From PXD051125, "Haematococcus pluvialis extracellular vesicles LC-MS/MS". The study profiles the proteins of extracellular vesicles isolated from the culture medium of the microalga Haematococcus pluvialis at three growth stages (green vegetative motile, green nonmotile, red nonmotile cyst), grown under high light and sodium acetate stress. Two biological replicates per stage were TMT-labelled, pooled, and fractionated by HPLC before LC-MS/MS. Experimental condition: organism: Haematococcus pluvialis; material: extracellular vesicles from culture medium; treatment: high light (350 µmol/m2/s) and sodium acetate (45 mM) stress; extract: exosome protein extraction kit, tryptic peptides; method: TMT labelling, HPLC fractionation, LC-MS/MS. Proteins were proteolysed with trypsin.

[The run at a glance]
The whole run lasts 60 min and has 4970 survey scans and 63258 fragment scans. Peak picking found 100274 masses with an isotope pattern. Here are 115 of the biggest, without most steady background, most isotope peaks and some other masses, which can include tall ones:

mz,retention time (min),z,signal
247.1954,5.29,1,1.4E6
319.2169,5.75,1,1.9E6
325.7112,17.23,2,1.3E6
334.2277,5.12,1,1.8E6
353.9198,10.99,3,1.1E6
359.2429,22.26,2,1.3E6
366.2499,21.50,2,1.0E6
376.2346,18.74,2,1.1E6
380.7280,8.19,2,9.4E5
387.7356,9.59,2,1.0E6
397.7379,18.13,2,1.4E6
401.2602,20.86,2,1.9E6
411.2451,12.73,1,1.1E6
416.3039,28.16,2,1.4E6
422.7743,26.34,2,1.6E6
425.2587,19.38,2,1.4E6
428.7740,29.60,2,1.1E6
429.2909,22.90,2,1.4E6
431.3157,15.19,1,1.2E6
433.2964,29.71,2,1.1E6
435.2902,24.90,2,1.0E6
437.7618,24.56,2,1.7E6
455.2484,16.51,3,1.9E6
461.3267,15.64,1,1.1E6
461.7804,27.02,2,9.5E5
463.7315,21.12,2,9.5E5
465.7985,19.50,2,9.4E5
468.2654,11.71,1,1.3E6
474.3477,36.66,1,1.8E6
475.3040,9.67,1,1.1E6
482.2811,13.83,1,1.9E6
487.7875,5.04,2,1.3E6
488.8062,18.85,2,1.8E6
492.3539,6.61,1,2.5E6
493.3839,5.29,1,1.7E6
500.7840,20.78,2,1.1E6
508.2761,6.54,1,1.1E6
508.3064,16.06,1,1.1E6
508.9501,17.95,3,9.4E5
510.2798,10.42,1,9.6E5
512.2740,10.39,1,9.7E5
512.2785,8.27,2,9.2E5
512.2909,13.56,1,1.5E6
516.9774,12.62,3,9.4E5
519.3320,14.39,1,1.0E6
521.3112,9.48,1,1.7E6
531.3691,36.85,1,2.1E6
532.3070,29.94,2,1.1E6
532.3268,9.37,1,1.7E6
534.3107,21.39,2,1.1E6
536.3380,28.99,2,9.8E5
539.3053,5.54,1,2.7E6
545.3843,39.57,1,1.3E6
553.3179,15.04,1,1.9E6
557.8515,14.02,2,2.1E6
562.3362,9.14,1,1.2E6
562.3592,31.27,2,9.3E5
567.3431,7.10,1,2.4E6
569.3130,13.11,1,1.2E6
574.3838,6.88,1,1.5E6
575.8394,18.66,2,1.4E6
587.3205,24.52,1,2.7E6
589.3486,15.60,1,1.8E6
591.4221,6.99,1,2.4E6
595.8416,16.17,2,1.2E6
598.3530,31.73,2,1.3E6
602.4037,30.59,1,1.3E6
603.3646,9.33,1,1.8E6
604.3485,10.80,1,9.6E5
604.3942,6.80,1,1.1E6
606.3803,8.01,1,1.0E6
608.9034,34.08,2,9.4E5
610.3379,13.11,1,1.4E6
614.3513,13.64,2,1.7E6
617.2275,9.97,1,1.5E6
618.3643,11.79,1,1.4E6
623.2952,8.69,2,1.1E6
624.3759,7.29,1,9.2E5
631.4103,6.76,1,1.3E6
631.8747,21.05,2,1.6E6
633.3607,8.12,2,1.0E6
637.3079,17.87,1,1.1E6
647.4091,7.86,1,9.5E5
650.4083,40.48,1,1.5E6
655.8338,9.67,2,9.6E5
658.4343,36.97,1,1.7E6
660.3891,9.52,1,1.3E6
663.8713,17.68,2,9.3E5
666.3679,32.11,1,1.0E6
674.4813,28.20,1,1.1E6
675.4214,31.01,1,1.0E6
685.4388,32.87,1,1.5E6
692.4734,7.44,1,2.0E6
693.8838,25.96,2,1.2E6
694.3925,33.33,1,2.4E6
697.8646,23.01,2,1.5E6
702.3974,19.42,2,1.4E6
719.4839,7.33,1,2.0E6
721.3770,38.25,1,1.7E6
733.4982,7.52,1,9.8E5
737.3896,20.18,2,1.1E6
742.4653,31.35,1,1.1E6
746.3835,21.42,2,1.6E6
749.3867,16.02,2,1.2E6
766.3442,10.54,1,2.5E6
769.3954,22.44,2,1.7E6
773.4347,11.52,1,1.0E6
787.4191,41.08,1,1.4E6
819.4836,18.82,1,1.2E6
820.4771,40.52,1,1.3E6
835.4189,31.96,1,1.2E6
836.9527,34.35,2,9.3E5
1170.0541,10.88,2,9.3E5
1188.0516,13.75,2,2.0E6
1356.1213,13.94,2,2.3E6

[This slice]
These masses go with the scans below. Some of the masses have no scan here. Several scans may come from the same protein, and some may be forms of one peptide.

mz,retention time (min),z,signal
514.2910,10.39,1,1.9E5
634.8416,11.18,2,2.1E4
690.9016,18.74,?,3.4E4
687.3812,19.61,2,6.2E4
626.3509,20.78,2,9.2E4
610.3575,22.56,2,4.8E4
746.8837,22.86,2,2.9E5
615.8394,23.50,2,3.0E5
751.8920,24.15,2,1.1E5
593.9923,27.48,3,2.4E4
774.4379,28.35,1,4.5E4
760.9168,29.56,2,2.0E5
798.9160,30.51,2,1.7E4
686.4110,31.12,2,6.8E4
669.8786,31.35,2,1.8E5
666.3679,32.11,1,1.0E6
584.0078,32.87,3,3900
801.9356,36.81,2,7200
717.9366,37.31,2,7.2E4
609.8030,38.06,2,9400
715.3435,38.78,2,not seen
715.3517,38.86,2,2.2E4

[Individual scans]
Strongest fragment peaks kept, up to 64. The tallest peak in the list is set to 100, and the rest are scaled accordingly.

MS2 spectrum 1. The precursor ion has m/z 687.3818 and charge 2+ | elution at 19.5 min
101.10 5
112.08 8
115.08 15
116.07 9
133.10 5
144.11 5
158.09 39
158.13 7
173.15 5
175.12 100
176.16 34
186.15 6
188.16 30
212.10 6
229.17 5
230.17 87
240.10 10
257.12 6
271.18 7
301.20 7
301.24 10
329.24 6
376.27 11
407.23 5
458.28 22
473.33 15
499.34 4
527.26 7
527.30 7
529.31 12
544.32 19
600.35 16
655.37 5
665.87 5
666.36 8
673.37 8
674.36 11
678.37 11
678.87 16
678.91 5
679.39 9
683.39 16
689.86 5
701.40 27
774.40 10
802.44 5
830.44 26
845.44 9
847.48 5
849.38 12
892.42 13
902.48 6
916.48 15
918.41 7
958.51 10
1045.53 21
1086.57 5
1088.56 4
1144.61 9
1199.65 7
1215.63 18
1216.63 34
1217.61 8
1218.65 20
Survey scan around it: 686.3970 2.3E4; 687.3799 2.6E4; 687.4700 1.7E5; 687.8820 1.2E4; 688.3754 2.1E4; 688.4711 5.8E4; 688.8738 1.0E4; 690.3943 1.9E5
Top candidate: [TMT6plex]-VEAATEQQLR (0.99)
Annotated peaks: 158.09 y1-NH3, 175.12 y1, 230.17 cleaved tag, 257.12 int(QQ), 271.18 y2-NH3, 301.24 a1, 329.24 b1, 458.28 b2, 527.30 y4-NH3, 529.31 b3, 544.32 y4, 600.35 b4, 673.37 y5, 678.37 p-H2O^2, 678.87 p-NH3^2, 683.39 b5-H2O, 701.40 b5, 774.40 y6, 830.44 b6, 845.44 y7, 916.48 y8, 958.51 b7, 1045.53 y9, 1086.57 b8, 1199.65 b9

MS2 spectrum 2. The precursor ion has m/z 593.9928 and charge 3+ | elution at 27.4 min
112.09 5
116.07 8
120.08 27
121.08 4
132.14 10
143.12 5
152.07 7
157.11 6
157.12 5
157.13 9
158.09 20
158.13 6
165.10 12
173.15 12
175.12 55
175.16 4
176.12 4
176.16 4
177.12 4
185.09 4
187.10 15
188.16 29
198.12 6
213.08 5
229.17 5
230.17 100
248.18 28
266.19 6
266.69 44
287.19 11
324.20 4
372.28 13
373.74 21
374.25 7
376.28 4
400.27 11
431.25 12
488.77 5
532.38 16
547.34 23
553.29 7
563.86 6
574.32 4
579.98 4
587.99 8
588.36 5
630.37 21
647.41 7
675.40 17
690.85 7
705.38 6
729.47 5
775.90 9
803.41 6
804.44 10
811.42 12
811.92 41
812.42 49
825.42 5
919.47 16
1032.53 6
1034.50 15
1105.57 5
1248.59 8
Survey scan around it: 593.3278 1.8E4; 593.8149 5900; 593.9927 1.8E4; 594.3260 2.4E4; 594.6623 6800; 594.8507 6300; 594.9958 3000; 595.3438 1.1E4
Top candidate: [TMT6plex]-GIFQEDDVDK[TMT6plex]R (0.99)
Annotated peaks: 112.09 immonium R-NH3, 120.08 immonium F, 121.08 immonium F iso1, 157.11 y1-H2O, 158.09 y1-NH3, 175.12 y1, 230.17 cleaved tag, 266.69 y2^2, 287.19 b1, 324.20 y3^2, 372.28 a2, 373.74 y4^2, 400.27 b2, 431.25 y5^2, 488.77 y6^2, 532.38 y2, 547.34 b3, 553.29 y7^2, 587.99 p-H2O^3, 630.37 y3-NH3, 647.41 y3, 675.40 b4, 690.85 y9^2, 804.44 b5, 919.47 b6, 1034.50 b7, 1105.57 y7, 1248.59 b9

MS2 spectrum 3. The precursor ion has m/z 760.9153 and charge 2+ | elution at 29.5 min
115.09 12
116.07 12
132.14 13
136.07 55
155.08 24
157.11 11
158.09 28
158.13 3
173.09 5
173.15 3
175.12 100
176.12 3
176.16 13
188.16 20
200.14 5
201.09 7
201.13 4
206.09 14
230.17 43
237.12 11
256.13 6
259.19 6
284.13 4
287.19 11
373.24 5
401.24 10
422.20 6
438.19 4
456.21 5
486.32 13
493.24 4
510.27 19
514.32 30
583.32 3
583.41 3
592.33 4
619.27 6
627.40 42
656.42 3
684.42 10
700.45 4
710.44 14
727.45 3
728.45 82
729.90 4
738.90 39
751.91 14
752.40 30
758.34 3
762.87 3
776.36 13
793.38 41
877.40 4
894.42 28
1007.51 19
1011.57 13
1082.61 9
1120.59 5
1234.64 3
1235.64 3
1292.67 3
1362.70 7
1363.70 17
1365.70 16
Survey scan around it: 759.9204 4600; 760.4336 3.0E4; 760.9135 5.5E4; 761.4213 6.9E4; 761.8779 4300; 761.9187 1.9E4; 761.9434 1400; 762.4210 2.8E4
Top candidate: [TMT6plex]-GNLLTPGEATYR (0.99)
Annotated peaks: 136.07 immonium Y, 155.08 int(PG), 157.11 y1-H2O, 158.09 y1-NH3, 175.12 y1, 201.09 int(EA), 230.17 cleaved tag, 256.13 int(TPG), 259.19 a1, 287.19 b1, 373.24 a2, 401.24 b2, 422.20 y3-NH3, 456.21 int(PGEAT), 486.32 a3, 493.24 y4-NH3, 510.27 y4, 514.32 b3, 619.27 int(PGEATY), 627.40 b4, 700.45 a5, 710.44 b5-H2O, 728.45 b5, 751.91 p-H2O^2, 752.40 p-NH3^2, 776.36 y7-NH3, 793.38 y7, 877.40 y8-NH3, 894.42 y8, 1007.51 y9, 1011.57 b8, 1082.61 b9, 1120.59 y10, 1234.64 y11, 1235.64 y11 iso1

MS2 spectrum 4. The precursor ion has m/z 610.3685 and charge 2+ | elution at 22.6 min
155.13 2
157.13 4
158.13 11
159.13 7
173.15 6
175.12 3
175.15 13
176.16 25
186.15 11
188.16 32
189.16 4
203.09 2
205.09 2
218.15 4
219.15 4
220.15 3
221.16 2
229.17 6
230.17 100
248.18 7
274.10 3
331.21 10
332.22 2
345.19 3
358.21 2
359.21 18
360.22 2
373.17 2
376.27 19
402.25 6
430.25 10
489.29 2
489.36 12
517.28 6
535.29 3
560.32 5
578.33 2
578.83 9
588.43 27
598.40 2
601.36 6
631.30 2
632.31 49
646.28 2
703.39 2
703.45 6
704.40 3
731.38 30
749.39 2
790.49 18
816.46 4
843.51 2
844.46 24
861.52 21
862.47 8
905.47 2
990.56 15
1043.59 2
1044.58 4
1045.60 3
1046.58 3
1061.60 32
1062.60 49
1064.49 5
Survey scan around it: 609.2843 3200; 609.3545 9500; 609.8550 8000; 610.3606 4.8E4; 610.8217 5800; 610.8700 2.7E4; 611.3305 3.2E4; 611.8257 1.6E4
Top candidate: [TMT6plex]-EASDVIK[TMT6plex] (0.90)
Annotated peaks: 230.17 cleaved tag, 274.10 int(ASD), 331.21 a1, 359.21 b1, 373.17 int(ASDV), 376.27 y1, 402.25 a2, 430.25 b2, 489.29 a3, 489.36 y2, 517.28 b3, 588.43 y3, 601.36 p-H2O^2, 632.31 b4, 703.45 y4, 731.38 b5, 790.49 y5, 816.46 a6, 843.51 y6-H2O, 844.46 b6, 861.52 y6

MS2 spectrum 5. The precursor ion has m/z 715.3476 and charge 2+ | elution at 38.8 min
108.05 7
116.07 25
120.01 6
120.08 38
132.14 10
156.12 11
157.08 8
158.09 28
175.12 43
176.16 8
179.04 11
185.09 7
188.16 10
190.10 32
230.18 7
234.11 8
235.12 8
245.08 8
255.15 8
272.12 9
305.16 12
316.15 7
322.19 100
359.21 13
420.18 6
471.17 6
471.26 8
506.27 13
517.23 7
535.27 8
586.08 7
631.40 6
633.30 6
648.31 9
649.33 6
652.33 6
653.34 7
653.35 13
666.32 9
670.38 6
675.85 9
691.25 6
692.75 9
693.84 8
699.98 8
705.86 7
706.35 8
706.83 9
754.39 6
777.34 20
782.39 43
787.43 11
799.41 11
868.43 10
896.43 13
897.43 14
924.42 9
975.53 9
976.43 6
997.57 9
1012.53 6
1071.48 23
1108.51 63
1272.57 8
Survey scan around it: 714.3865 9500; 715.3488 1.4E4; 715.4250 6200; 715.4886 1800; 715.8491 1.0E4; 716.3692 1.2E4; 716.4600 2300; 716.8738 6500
Top candidate: [TMT6plex]-EFFENPDFR (0.99)
Annotated peaks: 120.08 immonium F, 158.09 y1-NH3, 175.12 y1, 305.16 y2-NH3, 316.15 y5-NH3^2, 322.19 y2, 359.21 b1, 420.18 y3-NH3, 517.23 y4-NH3, 648.31 y5, 653.35 b3, 706.35 p-H2O^2, 706.83 p-NH3^2, 754.39 a4, 777.34 y6, 782.39 b4, 868.43 a5, 896.43 b5, 897.43 b5 iso1, 924.42 y7, 1071.48 y8, 1108.51 b7

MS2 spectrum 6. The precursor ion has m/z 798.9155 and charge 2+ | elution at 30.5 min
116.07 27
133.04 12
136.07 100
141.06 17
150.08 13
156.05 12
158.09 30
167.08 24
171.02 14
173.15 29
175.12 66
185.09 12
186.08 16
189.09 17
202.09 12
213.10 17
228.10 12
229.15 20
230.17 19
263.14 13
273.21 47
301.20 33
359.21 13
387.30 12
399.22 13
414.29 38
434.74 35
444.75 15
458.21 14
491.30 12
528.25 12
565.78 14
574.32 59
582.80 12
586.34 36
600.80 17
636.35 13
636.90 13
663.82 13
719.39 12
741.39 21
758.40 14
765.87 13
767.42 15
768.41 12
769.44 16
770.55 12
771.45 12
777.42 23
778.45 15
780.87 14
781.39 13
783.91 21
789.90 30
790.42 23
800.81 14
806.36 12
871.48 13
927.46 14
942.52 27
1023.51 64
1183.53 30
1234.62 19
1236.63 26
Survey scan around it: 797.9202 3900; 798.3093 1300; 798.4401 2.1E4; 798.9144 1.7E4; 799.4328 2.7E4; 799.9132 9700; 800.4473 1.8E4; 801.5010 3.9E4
Top candidate: [TMT6plex]-AIC[Carbamidomethyl]PSLAYETSR (0.99)
Annotated peaks: 133.04 immonium C(cam), 136.07 immonium Y, 158.09 y1-NH3, 175.12 y1, 230.17 cleaved tag, 273.21 a1, 301.20 b1, 414.29 b2, 458.21 int(IC[Carbamidomethyl]PS), 574.32 b3, 758.40 b5, 789.90 p-H2O^2, 871.48 b6, 942.52 b7, 1023.51 y9, 1183.53 y10, 1234.62 b9

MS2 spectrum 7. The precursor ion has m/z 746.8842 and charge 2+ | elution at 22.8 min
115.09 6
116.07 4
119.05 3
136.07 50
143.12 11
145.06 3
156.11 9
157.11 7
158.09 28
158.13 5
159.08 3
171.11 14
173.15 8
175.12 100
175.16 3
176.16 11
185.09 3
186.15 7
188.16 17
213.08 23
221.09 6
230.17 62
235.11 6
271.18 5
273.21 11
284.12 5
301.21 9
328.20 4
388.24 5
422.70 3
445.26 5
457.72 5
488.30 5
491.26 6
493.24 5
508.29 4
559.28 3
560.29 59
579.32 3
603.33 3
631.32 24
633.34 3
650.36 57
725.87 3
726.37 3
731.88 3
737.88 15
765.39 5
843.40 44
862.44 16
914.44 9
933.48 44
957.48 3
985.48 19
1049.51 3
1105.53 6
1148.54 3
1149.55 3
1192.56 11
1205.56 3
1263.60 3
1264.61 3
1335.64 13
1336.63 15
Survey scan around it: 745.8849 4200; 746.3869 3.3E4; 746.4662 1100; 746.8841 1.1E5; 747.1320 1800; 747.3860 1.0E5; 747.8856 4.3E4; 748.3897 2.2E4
Top candidate: [TMT6plex]-ASGDAPDAAYGLR (0.99)
Annotated peaks: 136.07 immonium Y, 143.12 int(GL-CO), 145.06 int(SG), 157.11 y1-H2O, 158.09 y1-NH3, 171.11 int(GL), 175.12 y1, 185.09 int(PD-CO), 213.08 int(PD), 221.09 int(YG), 230.17 cleaved tag, 235.11 int(AY), 271.18 y2-NH3, 273.21 a1, 284.12 int(DAP), 301.21 b1, 328.20 y3-NH3, 388.24 b2, 445.26 b3, 491.26 y4-NH3, 508.29 y4, 560.29 b4, 579.32 y5, 603.33 a5, 631.32 b5, 633.34 y6-NH3, 650.36 y6, 737.88 p-H2O^2, 765.39 y7, 843.40 b7, 862.44 y8, 914.44 b8, 933.48 y9, 957.48 a9, 985.48 b9, 1105.53 y11, 1148.54 b10, 1149.55 b10 iso1, 1192.56 y12, 1205.56 b11

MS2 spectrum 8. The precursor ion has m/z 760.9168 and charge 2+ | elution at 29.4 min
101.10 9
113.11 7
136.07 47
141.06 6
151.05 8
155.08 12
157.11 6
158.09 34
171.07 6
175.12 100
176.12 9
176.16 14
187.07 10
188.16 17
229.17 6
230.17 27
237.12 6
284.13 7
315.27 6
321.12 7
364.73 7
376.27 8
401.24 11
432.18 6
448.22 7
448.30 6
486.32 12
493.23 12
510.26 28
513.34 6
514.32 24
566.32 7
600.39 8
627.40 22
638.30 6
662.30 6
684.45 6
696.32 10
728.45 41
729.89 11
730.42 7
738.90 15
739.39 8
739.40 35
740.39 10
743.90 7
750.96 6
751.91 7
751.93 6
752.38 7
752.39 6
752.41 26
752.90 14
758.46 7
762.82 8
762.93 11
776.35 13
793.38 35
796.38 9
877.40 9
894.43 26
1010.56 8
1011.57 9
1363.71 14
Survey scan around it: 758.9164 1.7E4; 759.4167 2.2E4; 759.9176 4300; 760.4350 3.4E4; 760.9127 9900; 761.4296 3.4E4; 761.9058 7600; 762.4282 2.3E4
The same precursor as scan 3 and at about the same time. Shared peaks include scan 3's b3, b4, b5, b8, y1, y4, y7 and y8.
Top candidate: [TMT6plex]-GNLLTPGEATYR (0.99)
Annotated peaks: 155.08 int(PG), 157.11 y1-H2O, 158.09 y1-NH3, 175.12 y1, 187.07 int(GE), 230.17 cleaved tag, 401.24 b2, 486.32 a3, 493.23 y4-NH3, 510.26 y4, 514.32 b3, 627.40 b4, 696.32 y6, 728.45 b5, 751.91 p-H2O^2, 752.41 p-NH3^2, 776.35 y7-NH3, 793.38 y7, 877.40 y8-NH3, 894.43 y8, 1011.57 b8

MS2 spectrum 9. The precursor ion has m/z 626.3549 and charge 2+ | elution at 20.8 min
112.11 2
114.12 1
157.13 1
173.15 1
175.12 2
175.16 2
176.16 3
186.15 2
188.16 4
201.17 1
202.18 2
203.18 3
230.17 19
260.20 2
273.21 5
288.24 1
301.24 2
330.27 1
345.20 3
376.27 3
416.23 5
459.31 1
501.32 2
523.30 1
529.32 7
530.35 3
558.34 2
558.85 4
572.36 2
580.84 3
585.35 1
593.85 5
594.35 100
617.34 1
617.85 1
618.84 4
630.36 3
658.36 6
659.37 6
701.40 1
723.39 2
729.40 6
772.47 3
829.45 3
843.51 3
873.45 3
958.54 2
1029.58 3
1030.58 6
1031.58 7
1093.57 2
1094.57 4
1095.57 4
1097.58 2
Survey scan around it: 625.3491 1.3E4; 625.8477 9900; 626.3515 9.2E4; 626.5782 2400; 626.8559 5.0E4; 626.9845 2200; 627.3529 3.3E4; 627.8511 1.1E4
Top candidate: [TMT6plex]-DALEAM[Oxidation]K[TMT6plex] (0.98)
Annotated peaks: 230.17 cleaved tag, 345.20 b1, 376.27 y1, 416.23 b2, 459.31 y2-CH4SO, 501.32 a3, 529.32 b3, 530.35 y3-CH4SO, 594.35 p-CH4SO^2, 617.34 p-H2O^2, 617.85 p-H2O^2 iso1, 630.36 a4, 658.36 b4, 701.40 a5, 723.39 y4, 729.40 b5, 772.47 y5-CH4SO, 843.51 y6-CH4SO

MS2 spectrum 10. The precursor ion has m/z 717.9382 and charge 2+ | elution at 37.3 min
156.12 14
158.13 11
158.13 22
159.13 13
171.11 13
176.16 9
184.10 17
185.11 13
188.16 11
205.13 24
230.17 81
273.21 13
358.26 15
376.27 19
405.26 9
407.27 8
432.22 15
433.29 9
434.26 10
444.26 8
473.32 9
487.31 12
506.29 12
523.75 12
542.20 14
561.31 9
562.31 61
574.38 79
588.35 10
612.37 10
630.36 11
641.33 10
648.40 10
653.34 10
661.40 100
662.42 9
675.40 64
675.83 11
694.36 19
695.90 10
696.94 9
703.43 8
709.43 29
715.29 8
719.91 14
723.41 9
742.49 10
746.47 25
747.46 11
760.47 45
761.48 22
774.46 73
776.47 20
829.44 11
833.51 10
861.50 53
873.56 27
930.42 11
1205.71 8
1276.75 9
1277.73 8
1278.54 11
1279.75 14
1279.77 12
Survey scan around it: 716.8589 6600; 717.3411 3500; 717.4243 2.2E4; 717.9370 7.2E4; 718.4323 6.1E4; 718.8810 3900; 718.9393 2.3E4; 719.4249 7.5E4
Top candidate: [TMT6plex]-GFQLVSPTK[TMT6plex] (0.99)
Annotated peaks: 230.17 cleaved tag, 358.26 y1-H2O, 376.27 y1, 434.26 b2, 562.31 b3, 574.38 y3, 661.40 y4, 675.40 b4, 709.43 p-NH3^2, 746.47 a5, 760.47 y5, 774.46 b5, 833.51 a6, 861.50 b6, 873.56 y6

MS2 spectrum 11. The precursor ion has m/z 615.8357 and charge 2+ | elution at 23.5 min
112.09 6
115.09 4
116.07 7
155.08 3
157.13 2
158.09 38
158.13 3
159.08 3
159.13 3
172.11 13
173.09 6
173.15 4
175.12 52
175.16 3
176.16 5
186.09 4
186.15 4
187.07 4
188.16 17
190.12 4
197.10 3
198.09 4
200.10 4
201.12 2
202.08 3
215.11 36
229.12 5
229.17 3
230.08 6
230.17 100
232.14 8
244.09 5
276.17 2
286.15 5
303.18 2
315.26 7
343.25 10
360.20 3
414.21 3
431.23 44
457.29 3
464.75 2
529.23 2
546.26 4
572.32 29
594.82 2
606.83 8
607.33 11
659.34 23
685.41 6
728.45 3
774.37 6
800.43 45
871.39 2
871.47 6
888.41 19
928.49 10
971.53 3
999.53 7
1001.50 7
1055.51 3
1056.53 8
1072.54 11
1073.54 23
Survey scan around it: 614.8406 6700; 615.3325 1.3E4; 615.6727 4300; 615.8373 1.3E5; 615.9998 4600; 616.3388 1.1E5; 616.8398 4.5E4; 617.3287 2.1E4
Top candidate: [TMT6plex]-INDLDAGAGR (0.99)
Annotated peaks: 112.09 immonium R-NH3, 158.09 y1-NH3, 159.08 int(DA-CO), 175.12 y1, 186.09 int(GAG), 187.07 int(DA), 200.10 int(AGA), 201.12 int(DL-CO), 202.08 int(ND-CO), 215.11 y2-NH3, 229.12 int(DL), 230.08 int(ND), 230.17 cleaved tag, 232.14 y2, 244.09 int(DAG), 286.15 y3-NH3, 303.18 y3, 315.26 a1, 343.25 b1, 360.20 y4, 414.21 y5-NH3, 431.23 y5, 457.29 b2, 529.23 y6-NH3, 546.26 y6, 572.32 b3, 606.83 p-H2O^2, 607.33 p-H2O^2 iso1, 659.34 y7, 685.41 b4, 774.37 y8, 800.43 b5, 871.39 y9-NH3, 871.47 b6, 888.41 y9, 928.49 b7, 971.53 a8, 999.53 b8

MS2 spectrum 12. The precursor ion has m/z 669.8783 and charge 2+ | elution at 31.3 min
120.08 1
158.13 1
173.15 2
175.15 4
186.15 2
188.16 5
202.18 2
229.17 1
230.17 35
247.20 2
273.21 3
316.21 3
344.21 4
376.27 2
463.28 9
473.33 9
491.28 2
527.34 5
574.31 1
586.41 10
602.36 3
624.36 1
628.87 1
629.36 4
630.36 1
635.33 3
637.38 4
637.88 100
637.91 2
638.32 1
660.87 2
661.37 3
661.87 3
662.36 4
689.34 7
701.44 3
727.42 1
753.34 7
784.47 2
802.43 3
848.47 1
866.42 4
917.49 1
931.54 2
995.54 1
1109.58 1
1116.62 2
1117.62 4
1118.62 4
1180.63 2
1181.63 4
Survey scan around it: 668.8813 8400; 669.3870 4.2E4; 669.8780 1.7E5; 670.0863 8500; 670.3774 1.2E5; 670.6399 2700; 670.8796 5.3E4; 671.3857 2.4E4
Top candidate: [TMT6plex]-NFM[Oxidation]DLPK[TMT6plex] (0.99)
Annotated peaks: 120.08 immonium F, 230.17 cleaved tag, 344.21 b1, 376.27 y1, 463.28 a2, 473.33 y2, 491.28 b2, 574.31 b3-CH4SO, 586.41 y3, 637.88 p-CH4SO^2, 660.87 p-H2O^2, 661.37 p-NH3^2, 661.87 p-NH3^2 iso1, 689.34 b4-CH4SO, 701.44 y4, 753.34 b4, 784.47 y5-CH4SO, 802.43 b5-CH4SO, 848.47 y5, 866.42 b5, 931.54 y6-CH4SO, 995.54 y6

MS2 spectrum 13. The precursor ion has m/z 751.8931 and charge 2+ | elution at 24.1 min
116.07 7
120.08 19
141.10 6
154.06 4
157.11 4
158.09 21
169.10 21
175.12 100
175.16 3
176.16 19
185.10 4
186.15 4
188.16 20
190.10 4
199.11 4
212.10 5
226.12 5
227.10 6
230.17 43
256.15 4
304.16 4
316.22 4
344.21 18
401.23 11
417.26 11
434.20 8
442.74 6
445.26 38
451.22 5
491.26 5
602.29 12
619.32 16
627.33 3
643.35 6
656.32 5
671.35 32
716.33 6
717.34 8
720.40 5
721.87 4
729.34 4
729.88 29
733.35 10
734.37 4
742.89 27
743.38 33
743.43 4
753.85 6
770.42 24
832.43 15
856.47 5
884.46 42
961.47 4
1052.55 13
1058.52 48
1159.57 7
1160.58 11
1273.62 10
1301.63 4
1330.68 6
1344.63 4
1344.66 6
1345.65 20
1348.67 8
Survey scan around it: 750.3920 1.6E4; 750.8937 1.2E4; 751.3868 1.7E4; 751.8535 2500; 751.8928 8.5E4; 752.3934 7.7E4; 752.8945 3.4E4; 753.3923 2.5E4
Top candidate: [TMT6plex]-NTPEVNPAFER (0.99)
Annotated peaks: 120.08 immonium F, 141.10 int(PA-CO), 157.11 y1-H2O, 158.09 y1-NH3, 169.10 int(PA), 175.12 y1, 199.11 int(TP), 212.10 int(NP), 227.10 int(PE), 230.17 cleaved tag, 304.16 y2, 316.22 a1, 344.21 b1, 417.26 a2, 434.20 y3-NH3, 445.26 b2, 451.22 y3, 602.29 y5-NH3, 619.32 y5, 643.35 a4, 671.35 b4, 716.33 y6-NH3, 733.35 y6, 742.89 p-H2O^2, 743.38 p-NH3^2, 770.42 b5, 832.43 y7, 856.47 a6, 884.46 b6, 961.47 y8, 1052.55 b8, 1058.52 y9, 1159.57 y10

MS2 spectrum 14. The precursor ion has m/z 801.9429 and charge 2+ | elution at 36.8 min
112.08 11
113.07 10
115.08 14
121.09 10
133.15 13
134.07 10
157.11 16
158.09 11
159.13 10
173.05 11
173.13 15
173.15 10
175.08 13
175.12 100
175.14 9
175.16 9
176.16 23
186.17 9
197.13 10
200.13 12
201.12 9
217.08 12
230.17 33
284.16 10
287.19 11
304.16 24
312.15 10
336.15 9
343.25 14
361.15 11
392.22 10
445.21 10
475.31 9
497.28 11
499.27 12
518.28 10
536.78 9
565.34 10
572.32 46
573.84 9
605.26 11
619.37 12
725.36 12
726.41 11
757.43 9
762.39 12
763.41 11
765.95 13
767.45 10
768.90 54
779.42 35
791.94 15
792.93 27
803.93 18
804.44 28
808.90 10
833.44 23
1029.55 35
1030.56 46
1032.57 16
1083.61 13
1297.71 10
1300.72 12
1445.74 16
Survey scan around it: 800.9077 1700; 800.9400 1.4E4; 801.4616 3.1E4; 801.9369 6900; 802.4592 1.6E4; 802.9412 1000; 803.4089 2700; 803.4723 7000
Top candidate: [TMT6plex]-NLDPVLTTVDER with an M+2 precursor (0.60)
Annotated peaks: 157.11 y1-H2O, 158.09 y1-NH3, 175.12 y1, 230.17 cleaved tag, 304.16 y2, 312.15 int(DPV), 572.32 b3, 791.94 p-H2O^2, 833.44 y7, 1029.55 y9, 1030.56 y9 iso1, 1083.61 b8, 1297.71 b10

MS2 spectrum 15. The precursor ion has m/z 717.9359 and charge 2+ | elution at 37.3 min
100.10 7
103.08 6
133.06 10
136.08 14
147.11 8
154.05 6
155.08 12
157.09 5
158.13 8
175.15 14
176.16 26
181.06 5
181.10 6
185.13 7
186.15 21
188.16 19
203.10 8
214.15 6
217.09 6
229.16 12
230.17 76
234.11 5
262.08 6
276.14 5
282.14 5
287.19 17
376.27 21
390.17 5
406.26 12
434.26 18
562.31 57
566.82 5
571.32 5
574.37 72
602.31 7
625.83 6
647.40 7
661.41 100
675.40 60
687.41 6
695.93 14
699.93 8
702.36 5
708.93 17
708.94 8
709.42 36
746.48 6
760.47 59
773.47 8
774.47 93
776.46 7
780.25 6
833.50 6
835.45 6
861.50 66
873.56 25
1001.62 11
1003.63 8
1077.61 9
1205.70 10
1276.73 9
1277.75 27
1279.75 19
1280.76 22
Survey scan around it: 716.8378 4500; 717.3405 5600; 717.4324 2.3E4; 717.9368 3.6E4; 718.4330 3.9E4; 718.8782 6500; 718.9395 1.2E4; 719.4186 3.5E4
The same precursor as scan 10 and at about the same time. The peaks in common include scan 10's b4, b5, b6, y1, y3, y4, y5 and y6.
Top candidate: [TMT6plex]-GFQLVSPTK[TMT6plex] (0.99)
Annotated peaks: 230.17 cleaved tag, 287.19 b1, 376.27 y1, 406.26 a2, 434.26 b2, 562.31 b3, 574.37 y3, 647.40 a4, 661.41 y4, 675.40 b4, 708.93 p-H2O^2, 709.42 p-NH3^2, 746.48 a5, 760.47 y5, 774.47 b5, 833.50 a6, 861.50 b6, 873.56 y6, 1001.62 y7

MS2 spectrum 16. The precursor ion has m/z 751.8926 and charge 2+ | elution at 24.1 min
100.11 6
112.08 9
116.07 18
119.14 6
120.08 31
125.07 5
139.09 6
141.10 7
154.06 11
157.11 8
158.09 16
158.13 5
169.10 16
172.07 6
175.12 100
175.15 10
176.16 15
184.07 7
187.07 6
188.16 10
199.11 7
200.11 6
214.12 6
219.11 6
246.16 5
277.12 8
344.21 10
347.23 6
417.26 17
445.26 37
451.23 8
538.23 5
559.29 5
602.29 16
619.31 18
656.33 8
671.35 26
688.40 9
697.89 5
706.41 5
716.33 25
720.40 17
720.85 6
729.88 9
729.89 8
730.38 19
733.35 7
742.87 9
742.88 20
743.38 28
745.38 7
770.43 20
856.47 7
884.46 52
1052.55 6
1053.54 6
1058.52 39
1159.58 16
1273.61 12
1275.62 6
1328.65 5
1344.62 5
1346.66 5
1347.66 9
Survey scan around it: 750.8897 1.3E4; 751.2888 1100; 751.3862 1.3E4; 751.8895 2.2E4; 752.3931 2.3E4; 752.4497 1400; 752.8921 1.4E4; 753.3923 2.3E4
Same precursor as scan 13 and at about the same time. Recurring here: that scan's b6, b8, y1, y3, y5, y6, y9 and y10.
Top candidate: [TMT6plex]-NTPEVNPAFER (0.99)
Annotated peaks: 112.08 immonium R-NH3, 120.08 immonium F, 141.10 int(PA-CO), 157.11 y1-H2O, 158.09 y1-NH3, 169.10 int(PA), 175.12 y1, 199.11 int(TP), 219.11 int(AF), 277.12 int(FE), 344.21 b1, 417.26 a2, 445.26 b2, 451.23 y3, 602.29 y5-NH3, 619.31 y5, 671.35 b4, 716.33 y6-NH3, 733.35 y6, 742.88 p-H2O^2, 743.38 p-NH3^2, 770.43 b5, 856.47 a6, 884.46 b6, 1052.55 b8, 1058.52 y9, 1159.58 y10, 1328.65 b10

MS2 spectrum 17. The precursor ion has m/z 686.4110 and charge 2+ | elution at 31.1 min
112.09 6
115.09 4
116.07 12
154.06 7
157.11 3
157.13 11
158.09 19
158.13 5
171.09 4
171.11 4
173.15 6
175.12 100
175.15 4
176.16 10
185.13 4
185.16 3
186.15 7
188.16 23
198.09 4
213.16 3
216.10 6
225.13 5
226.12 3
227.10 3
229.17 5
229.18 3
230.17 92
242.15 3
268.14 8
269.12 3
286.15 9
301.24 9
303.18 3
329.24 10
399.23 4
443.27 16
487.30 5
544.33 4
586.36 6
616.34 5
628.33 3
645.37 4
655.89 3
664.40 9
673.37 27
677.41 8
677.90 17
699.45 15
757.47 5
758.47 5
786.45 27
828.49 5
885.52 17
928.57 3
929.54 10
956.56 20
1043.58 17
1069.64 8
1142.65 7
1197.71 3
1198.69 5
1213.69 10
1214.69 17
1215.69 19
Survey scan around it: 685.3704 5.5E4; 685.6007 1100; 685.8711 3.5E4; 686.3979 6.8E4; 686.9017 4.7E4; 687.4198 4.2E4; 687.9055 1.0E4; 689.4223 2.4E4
Top candidate: [TMT6plex]-VNTEIVAIQR (0.99)
Annotated peaks: 112.09 immonium R-NH3, 157.13 int(AI-CO), 158.09 y1-NH3, 171.11 int(VA), 175.12 y1, 185.13 int(AI), 185.16 int(IV-CO), 198.09 int(NT-H2O), 213.16 int(IV), 216.10 int(NT), 230.17 cleaved tag, 242.15 int(IQ), 286.15 y2-NH3, 301.24 a1, 303.18 y2, 329.24 b1, 399.23 y3-NH3, 487.30 y4, 544.33 b3, 586.36 y5, 673.37 b4, 677.41 p-H2O^2, 677.90 p-NH3^2, 699.45 y6, 786.45 b5, 828.49 y7, 885.52 b6, 928.57 a7, 929.54 y8, 956.56 b7, 1043.58 y9, 1069.64 b8, 1197.71 b9

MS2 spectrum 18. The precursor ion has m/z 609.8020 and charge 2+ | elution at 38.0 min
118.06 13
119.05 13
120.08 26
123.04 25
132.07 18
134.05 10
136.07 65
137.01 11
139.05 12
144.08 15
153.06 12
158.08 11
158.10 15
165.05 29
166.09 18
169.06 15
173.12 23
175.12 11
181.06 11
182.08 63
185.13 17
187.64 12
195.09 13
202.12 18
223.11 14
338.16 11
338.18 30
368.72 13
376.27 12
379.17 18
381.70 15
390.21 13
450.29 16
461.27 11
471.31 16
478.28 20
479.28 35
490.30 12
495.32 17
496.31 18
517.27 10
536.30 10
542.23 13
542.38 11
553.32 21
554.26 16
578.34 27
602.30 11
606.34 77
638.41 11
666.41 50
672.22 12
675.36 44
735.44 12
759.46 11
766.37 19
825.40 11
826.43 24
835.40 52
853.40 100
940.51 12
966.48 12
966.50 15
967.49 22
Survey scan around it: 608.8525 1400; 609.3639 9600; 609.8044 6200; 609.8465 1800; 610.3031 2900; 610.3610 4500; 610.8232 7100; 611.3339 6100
Top candidate: [TMT6plex]-TFQC[Carbamidomethyl]SLAY (0.99)
Annotated peaks: 120.08 immonium F, 136.07 immonium Y, 182.08 y1, 450.29 a2, 478.28 b2, 578.34 a3, 606.34 b3, 766.37 b4, 835.40 b5-H2O, 853.40 b5, 966.48 b6

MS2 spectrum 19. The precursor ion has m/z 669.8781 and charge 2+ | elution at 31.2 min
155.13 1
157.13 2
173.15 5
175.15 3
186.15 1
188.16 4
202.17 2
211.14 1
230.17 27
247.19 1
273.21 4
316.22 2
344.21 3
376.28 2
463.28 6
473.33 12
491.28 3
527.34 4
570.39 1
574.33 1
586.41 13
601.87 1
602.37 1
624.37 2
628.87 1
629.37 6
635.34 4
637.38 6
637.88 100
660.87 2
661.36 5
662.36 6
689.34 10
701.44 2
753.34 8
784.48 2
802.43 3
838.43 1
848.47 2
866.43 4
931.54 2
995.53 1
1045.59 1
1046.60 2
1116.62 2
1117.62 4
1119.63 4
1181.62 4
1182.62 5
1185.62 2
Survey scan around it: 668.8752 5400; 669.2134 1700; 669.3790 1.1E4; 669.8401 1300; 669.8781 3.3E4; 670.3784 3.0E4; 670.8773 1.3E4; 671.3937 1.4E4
Same precursor as scan 12 and at about the same time. Recurring here: scan 12's b4, b5, y1, y2, y3, y4, y5 and y6.
Top candidate: [TMT6plex]-NFM[Oxidation]DLPK[TMT6plex] (0.99)
Annotated peaks: 230.17 cleaved tag, 316.22 a1, 344.21 b1, 376.28 y1, 463.28 a2, 473.33 y2, 491.28 b2, 586.41 y3, 637.88 p-CH4SO^2, 660.87 p-H2O^2, 661.36 p-NH3^2, 689.34 b4-CH4SO, 701.44 y4, 753.34 b4, 784.48 y5-CH4SO, 802.43 b5-CH4SO, 838.43 a5, 848.47 y5, 866.43 b5, 931.54 y6-CH4SO, 995.53 y6

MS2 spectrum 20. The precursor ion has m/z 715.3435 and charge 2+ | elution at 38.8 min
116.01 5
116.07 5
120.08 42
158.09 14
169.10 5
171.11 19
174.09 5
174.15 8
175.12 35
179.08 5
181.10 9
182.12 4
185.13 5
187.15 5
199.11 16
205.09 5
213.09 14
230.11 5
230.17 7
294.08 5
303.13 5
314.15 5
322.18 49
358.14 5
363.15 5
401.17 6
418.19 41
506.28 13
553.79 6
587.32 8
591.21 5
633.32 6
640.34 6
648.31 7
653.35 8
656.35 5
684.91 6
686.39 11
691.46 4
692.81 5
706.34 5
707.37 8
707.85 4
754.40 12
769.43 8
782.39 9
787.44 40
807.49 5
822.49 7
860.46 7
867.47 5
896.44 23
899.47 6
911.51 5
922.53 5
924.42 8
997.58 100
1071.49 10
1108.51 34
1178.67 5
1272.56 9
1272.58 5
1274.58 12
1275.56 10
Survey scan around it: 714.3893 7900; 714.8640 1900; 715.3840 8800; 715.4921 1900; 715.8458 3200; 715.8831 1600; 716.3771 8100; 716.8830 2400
Same precursor as scan 5 and at about the same time. Recurring here: scan 5's b4, b5, b7, y1, y2, y5, y7 and y8.
Top candidate: [TMT6plex]-EFFENPDFR (0.90)
Annotated peaks: 120.08 immonium F, 158.09 y1-NH3, 175.12 y1, 230.17 cleaved tag, 322.18 y2, 506.28 b2, 648.31 y5, 653.35 b3, 706.34 p-H2O^2, 754.40 a4, 782.39 b4, 896.44 b5, 924.42 y7, 1071.49 y8, 1108.51 b7

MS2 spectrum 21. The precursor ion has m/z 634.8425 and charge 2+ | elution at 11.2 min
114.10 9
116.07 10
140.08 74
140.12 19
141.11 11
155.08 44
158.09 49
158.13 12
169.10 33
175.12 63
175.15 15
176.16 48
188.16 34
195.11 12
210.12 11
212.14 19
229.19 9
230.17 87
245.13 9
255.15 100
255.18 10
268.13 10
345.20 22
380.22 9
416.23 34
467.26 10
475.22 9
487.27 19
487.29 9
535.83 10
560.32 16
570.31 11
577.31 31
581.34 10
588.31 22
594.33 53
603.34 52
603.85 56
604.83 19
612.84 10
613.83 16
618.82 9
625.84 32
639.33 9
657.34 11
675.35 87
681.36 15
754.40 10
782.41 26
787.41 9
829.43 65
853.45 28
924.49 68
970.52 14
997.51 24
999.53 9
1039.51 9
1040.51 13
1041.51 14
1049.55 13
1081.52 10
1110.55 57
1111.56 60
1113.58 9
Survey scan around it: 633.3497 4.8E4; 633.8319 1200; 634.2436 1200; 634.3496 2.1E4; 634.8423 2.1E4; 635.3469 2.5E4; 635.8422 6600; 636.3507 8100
Top candidate: [TMT6plex]-DAATSPGPAPR (0.99)
Annotated peaks: 155.08 int(PG), 158.09 y1-NH3, 169.10 int(PA), 175.12 y1, 230.17 cleaved tag, 255.15 y2-NH3, 345.20 b1, 416.23 b2, 487.27 b3, 570.31 b4-H2O, 577.31 y6-NH3, 588.31 b4, 594.33 y6, 625.84 p-H2O^2, 657.34 b5-H2O, 675.35 b5, 681.36 y7, 754.40 b6-H2O, 782.41 y8, 829.43 b7, 853.45 y9, 924.49 y10, 997.51 b9

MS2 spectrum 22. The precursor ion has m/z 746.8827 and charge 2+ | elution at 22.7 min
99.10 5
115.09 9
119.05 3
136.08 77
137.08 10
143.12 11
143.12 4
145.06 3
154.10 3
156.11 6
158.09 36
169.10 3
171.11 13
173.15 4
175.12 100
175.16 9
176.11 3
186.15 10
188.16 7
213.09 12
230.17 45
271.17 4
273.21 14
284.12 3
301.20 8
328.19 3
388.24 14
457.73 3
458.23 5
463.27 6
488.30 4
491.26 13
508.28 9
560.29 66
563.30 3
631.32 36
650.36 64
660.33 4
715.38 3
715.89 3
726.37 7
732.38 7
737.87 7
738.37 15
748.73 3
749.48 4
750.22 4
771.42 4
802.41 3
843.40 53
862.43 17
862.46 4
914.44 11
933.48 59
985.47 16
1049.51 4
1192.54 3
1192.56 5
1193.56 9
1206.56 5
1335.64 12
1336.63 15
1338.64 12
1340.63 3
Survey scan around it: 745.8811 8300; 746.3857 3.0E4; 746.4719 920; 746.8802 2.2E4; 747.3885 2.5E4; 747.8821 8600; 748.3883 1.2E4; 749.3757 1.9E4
Same precursor as scan 7 and at about the same time. Shared peaks include scan 7's b8, b9, y1, y4, y6, y8, y9 and y12.
Top candidate: [TMT6plex]-ASGDAPDAAYGLR (0.99)
Annotated peaks: 136.08 immonium Y, 158.09 y1-NH3, 169.10 int(AP), 171.11 int(GL), 175.12 y1, 213.09 int(PD), 230.17 cleaved tag, 273.21 a1, 301.20 b1, 388.24 b2, 491.26 y4-NH3, 508.28 y4, 560.29 b4, 631.32 b5, 650.36 y6, 737.87 p-H2O^2, 738.37 p-NH3^2, 843.40 b7, 862.43 y8, 914.44 b8, 933.48 y9, 985.47 b9, 1192.56 y12

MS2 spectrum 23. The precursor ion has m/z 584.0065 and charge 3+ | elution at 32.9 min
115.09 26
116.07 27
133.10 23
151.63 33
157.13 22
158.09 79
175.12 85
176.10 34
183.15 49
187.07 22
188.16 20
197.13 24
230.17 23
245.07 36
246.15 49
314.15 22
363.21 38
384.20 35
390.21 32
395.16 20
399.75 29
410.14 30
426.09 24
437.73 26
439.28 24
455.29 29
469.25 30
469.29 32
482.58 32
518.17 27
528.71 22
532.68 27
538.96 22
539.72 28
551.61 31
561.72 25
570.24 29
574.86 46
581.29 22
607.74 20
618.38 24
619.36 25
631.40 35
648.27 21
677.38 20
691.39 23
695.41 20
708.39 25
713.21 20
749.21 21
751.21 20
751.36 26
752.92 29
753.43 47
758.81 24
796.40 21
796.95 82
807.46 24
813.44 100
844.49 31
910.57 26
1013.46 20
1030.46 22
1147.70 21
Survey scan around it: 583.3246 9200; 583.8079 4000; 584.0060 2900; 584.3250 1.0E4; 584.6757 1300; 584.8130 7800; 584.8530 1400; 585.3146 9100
Top candidate: [TMT6plex]-QRPNVIPIIEDAR (0.90)
Annotated peaks: 158.09 y1-NH3, 175.12 y1, 230.17 cleaved tag, 246.15 y2, 363.21 b4^2, 469.29 b6^2, 708.39 b4-NH3, 752.92 b11^2, 753.43 b11^2 iso1, 796.40 y7-NH3, 807.46 b5-NH3, 813.44 y7, 1147.70 b8

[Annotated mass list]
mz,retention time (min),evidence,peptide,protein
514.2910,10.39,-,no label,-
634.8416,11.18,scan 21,[TMT6plex]-DAATSPGPAPR,Short-chain dehydrogenase/reductase (A0A699ZMC0)
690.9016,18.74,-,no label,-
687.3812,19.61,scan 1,[TMT6plex]-VEAATEQQLR,Short-chain dehydrogenase/reductase (A0A699ZMC0)
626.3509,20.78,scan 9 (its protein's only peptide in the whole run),[TMT6plex]-DALEAM[Oxidation]K[TMT6plex],3-hydroxyisobutyryl-CoA hydrolase (A0A6A0ABJ1) (rests on one peptide)
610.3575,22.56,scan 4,[TMT6plex]-EASDVIK[TMT6plex],"Ribulose bisphosphate carboxylase/oxygenase activase, chloroplastic (A0A699YMV4)"
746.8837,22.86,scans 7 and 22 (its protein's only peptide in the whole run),[TMT6plex]-ASGDAPDAAYGLR,MFS domain-containing protein (A0A6A0AI89) (rests on one peptide)
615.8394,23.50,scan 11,[TMT6plex]-INDLDAGAGR,"Ribulose bisphosphate carboxylase/oxygenase activase, chloroplastic (A0A699YMV4)"
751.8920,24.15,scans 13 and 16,[TMT6plex]-NTPEVNPAFER,glutamate synthase (ferredoxin) (A0A2K9RG53)
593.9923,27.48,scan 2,[TMT6plex]-GIFQEDDVDK[TMT6plex]R,"Ribulose bisphosphate carboxylase/oxygenase activase, chloroplastic (A0A699YMV4)"
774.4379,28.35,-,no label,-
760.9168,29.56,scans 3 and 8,[TMT6plex]-GNLLTPGEATYR,glutamate synthase (ferredoxin) (A0A2K9RG53)
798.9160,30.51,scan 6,[TMT6plex]-AIC[Carbamidomethyl]PSLAYETSR,glutamate synthase (ferredoxin) (A0A2K9RG53)
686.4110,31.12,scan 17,[TMT6plex]-VNTEIVAIQR,glutamate synthase (ferredoxin) (A0A2K9RG53)
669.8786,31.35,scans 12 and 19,[TMT6plex]-NFM[Oxidation]DLPK[TMT6plex],"Ribulose bisphosphate carboxylase/oxygenase activase, chloroplastic (A0A699YMV4)"
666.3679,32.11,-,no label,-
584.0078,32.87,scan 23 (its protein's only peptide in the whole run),[TMT6plex]-QRPNVIPIIEDAR,rRNA 2'-O-methyltransferase fibrillarin (A0A699Y805) (rests on one peptide)
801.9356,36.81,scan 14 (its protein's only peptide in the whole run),[TMT6plex]-NLDPVLTTVDER with an M+2 precursor (uncertain),"Fe2OG dioxygenase domain-containing protein (A0A699Z0U4), if the peptide is right (rests on one peptide)"
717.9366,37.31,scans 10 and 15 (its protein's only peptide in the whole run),[TMT6plex]-GFQLVSPTK[TMT6plex],EamA domain-containing protein (A0A699ZVY2) (rests on one peptide)
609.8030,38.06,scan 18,[TMT6plex]-TFQC[Carbamidomethyl]SLAY,"Ribulose bisphosphate carboxylase/oxygenase activase, chloroplastic (A0A699YMV4)"
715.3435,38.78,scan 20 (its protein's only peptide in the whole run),[TMT6plex]-EFFENPDFR,Elongator complex protein 3 (A0A699Z493) (rests on one peptide)
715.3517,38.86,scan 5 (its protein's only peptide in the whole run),[TMT6plex]-EFFENPDFR,Elongator complex protein 3 (A0A699Z493) (rests on one peptide)

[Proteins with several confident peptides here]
- Scans 1 and 21: 2 peptides of Short-chain dehydrogenase/reductase (HaLaN_17967, A0A699ZMC0, Haematococcus lacustris). These scans cover residues 146-156 and 216-225 of its 258 residues.
- Scans 2, 4, 11, 12, 18 and 19: 5 peptides of Ribulose bisphosphate carboxylase/oxygenase activase, chloroplastic (HaLaN_03167, A0A699YMV4, Haematococcus lacustris). These scans cover residues 130-136, 154-161, 194-200, 209-218 and 300-310 of its 310 residues.
- Scans 3, 6, 8, 13, 16 and 17: 4 peptides of glutamate synthase (ferredoxin) (A0A2K9RG53, Haematococcus lacustris). These scans cover residues 643-654, 779-790, 1554-1563 and 1613-1623 of its 1637 residues.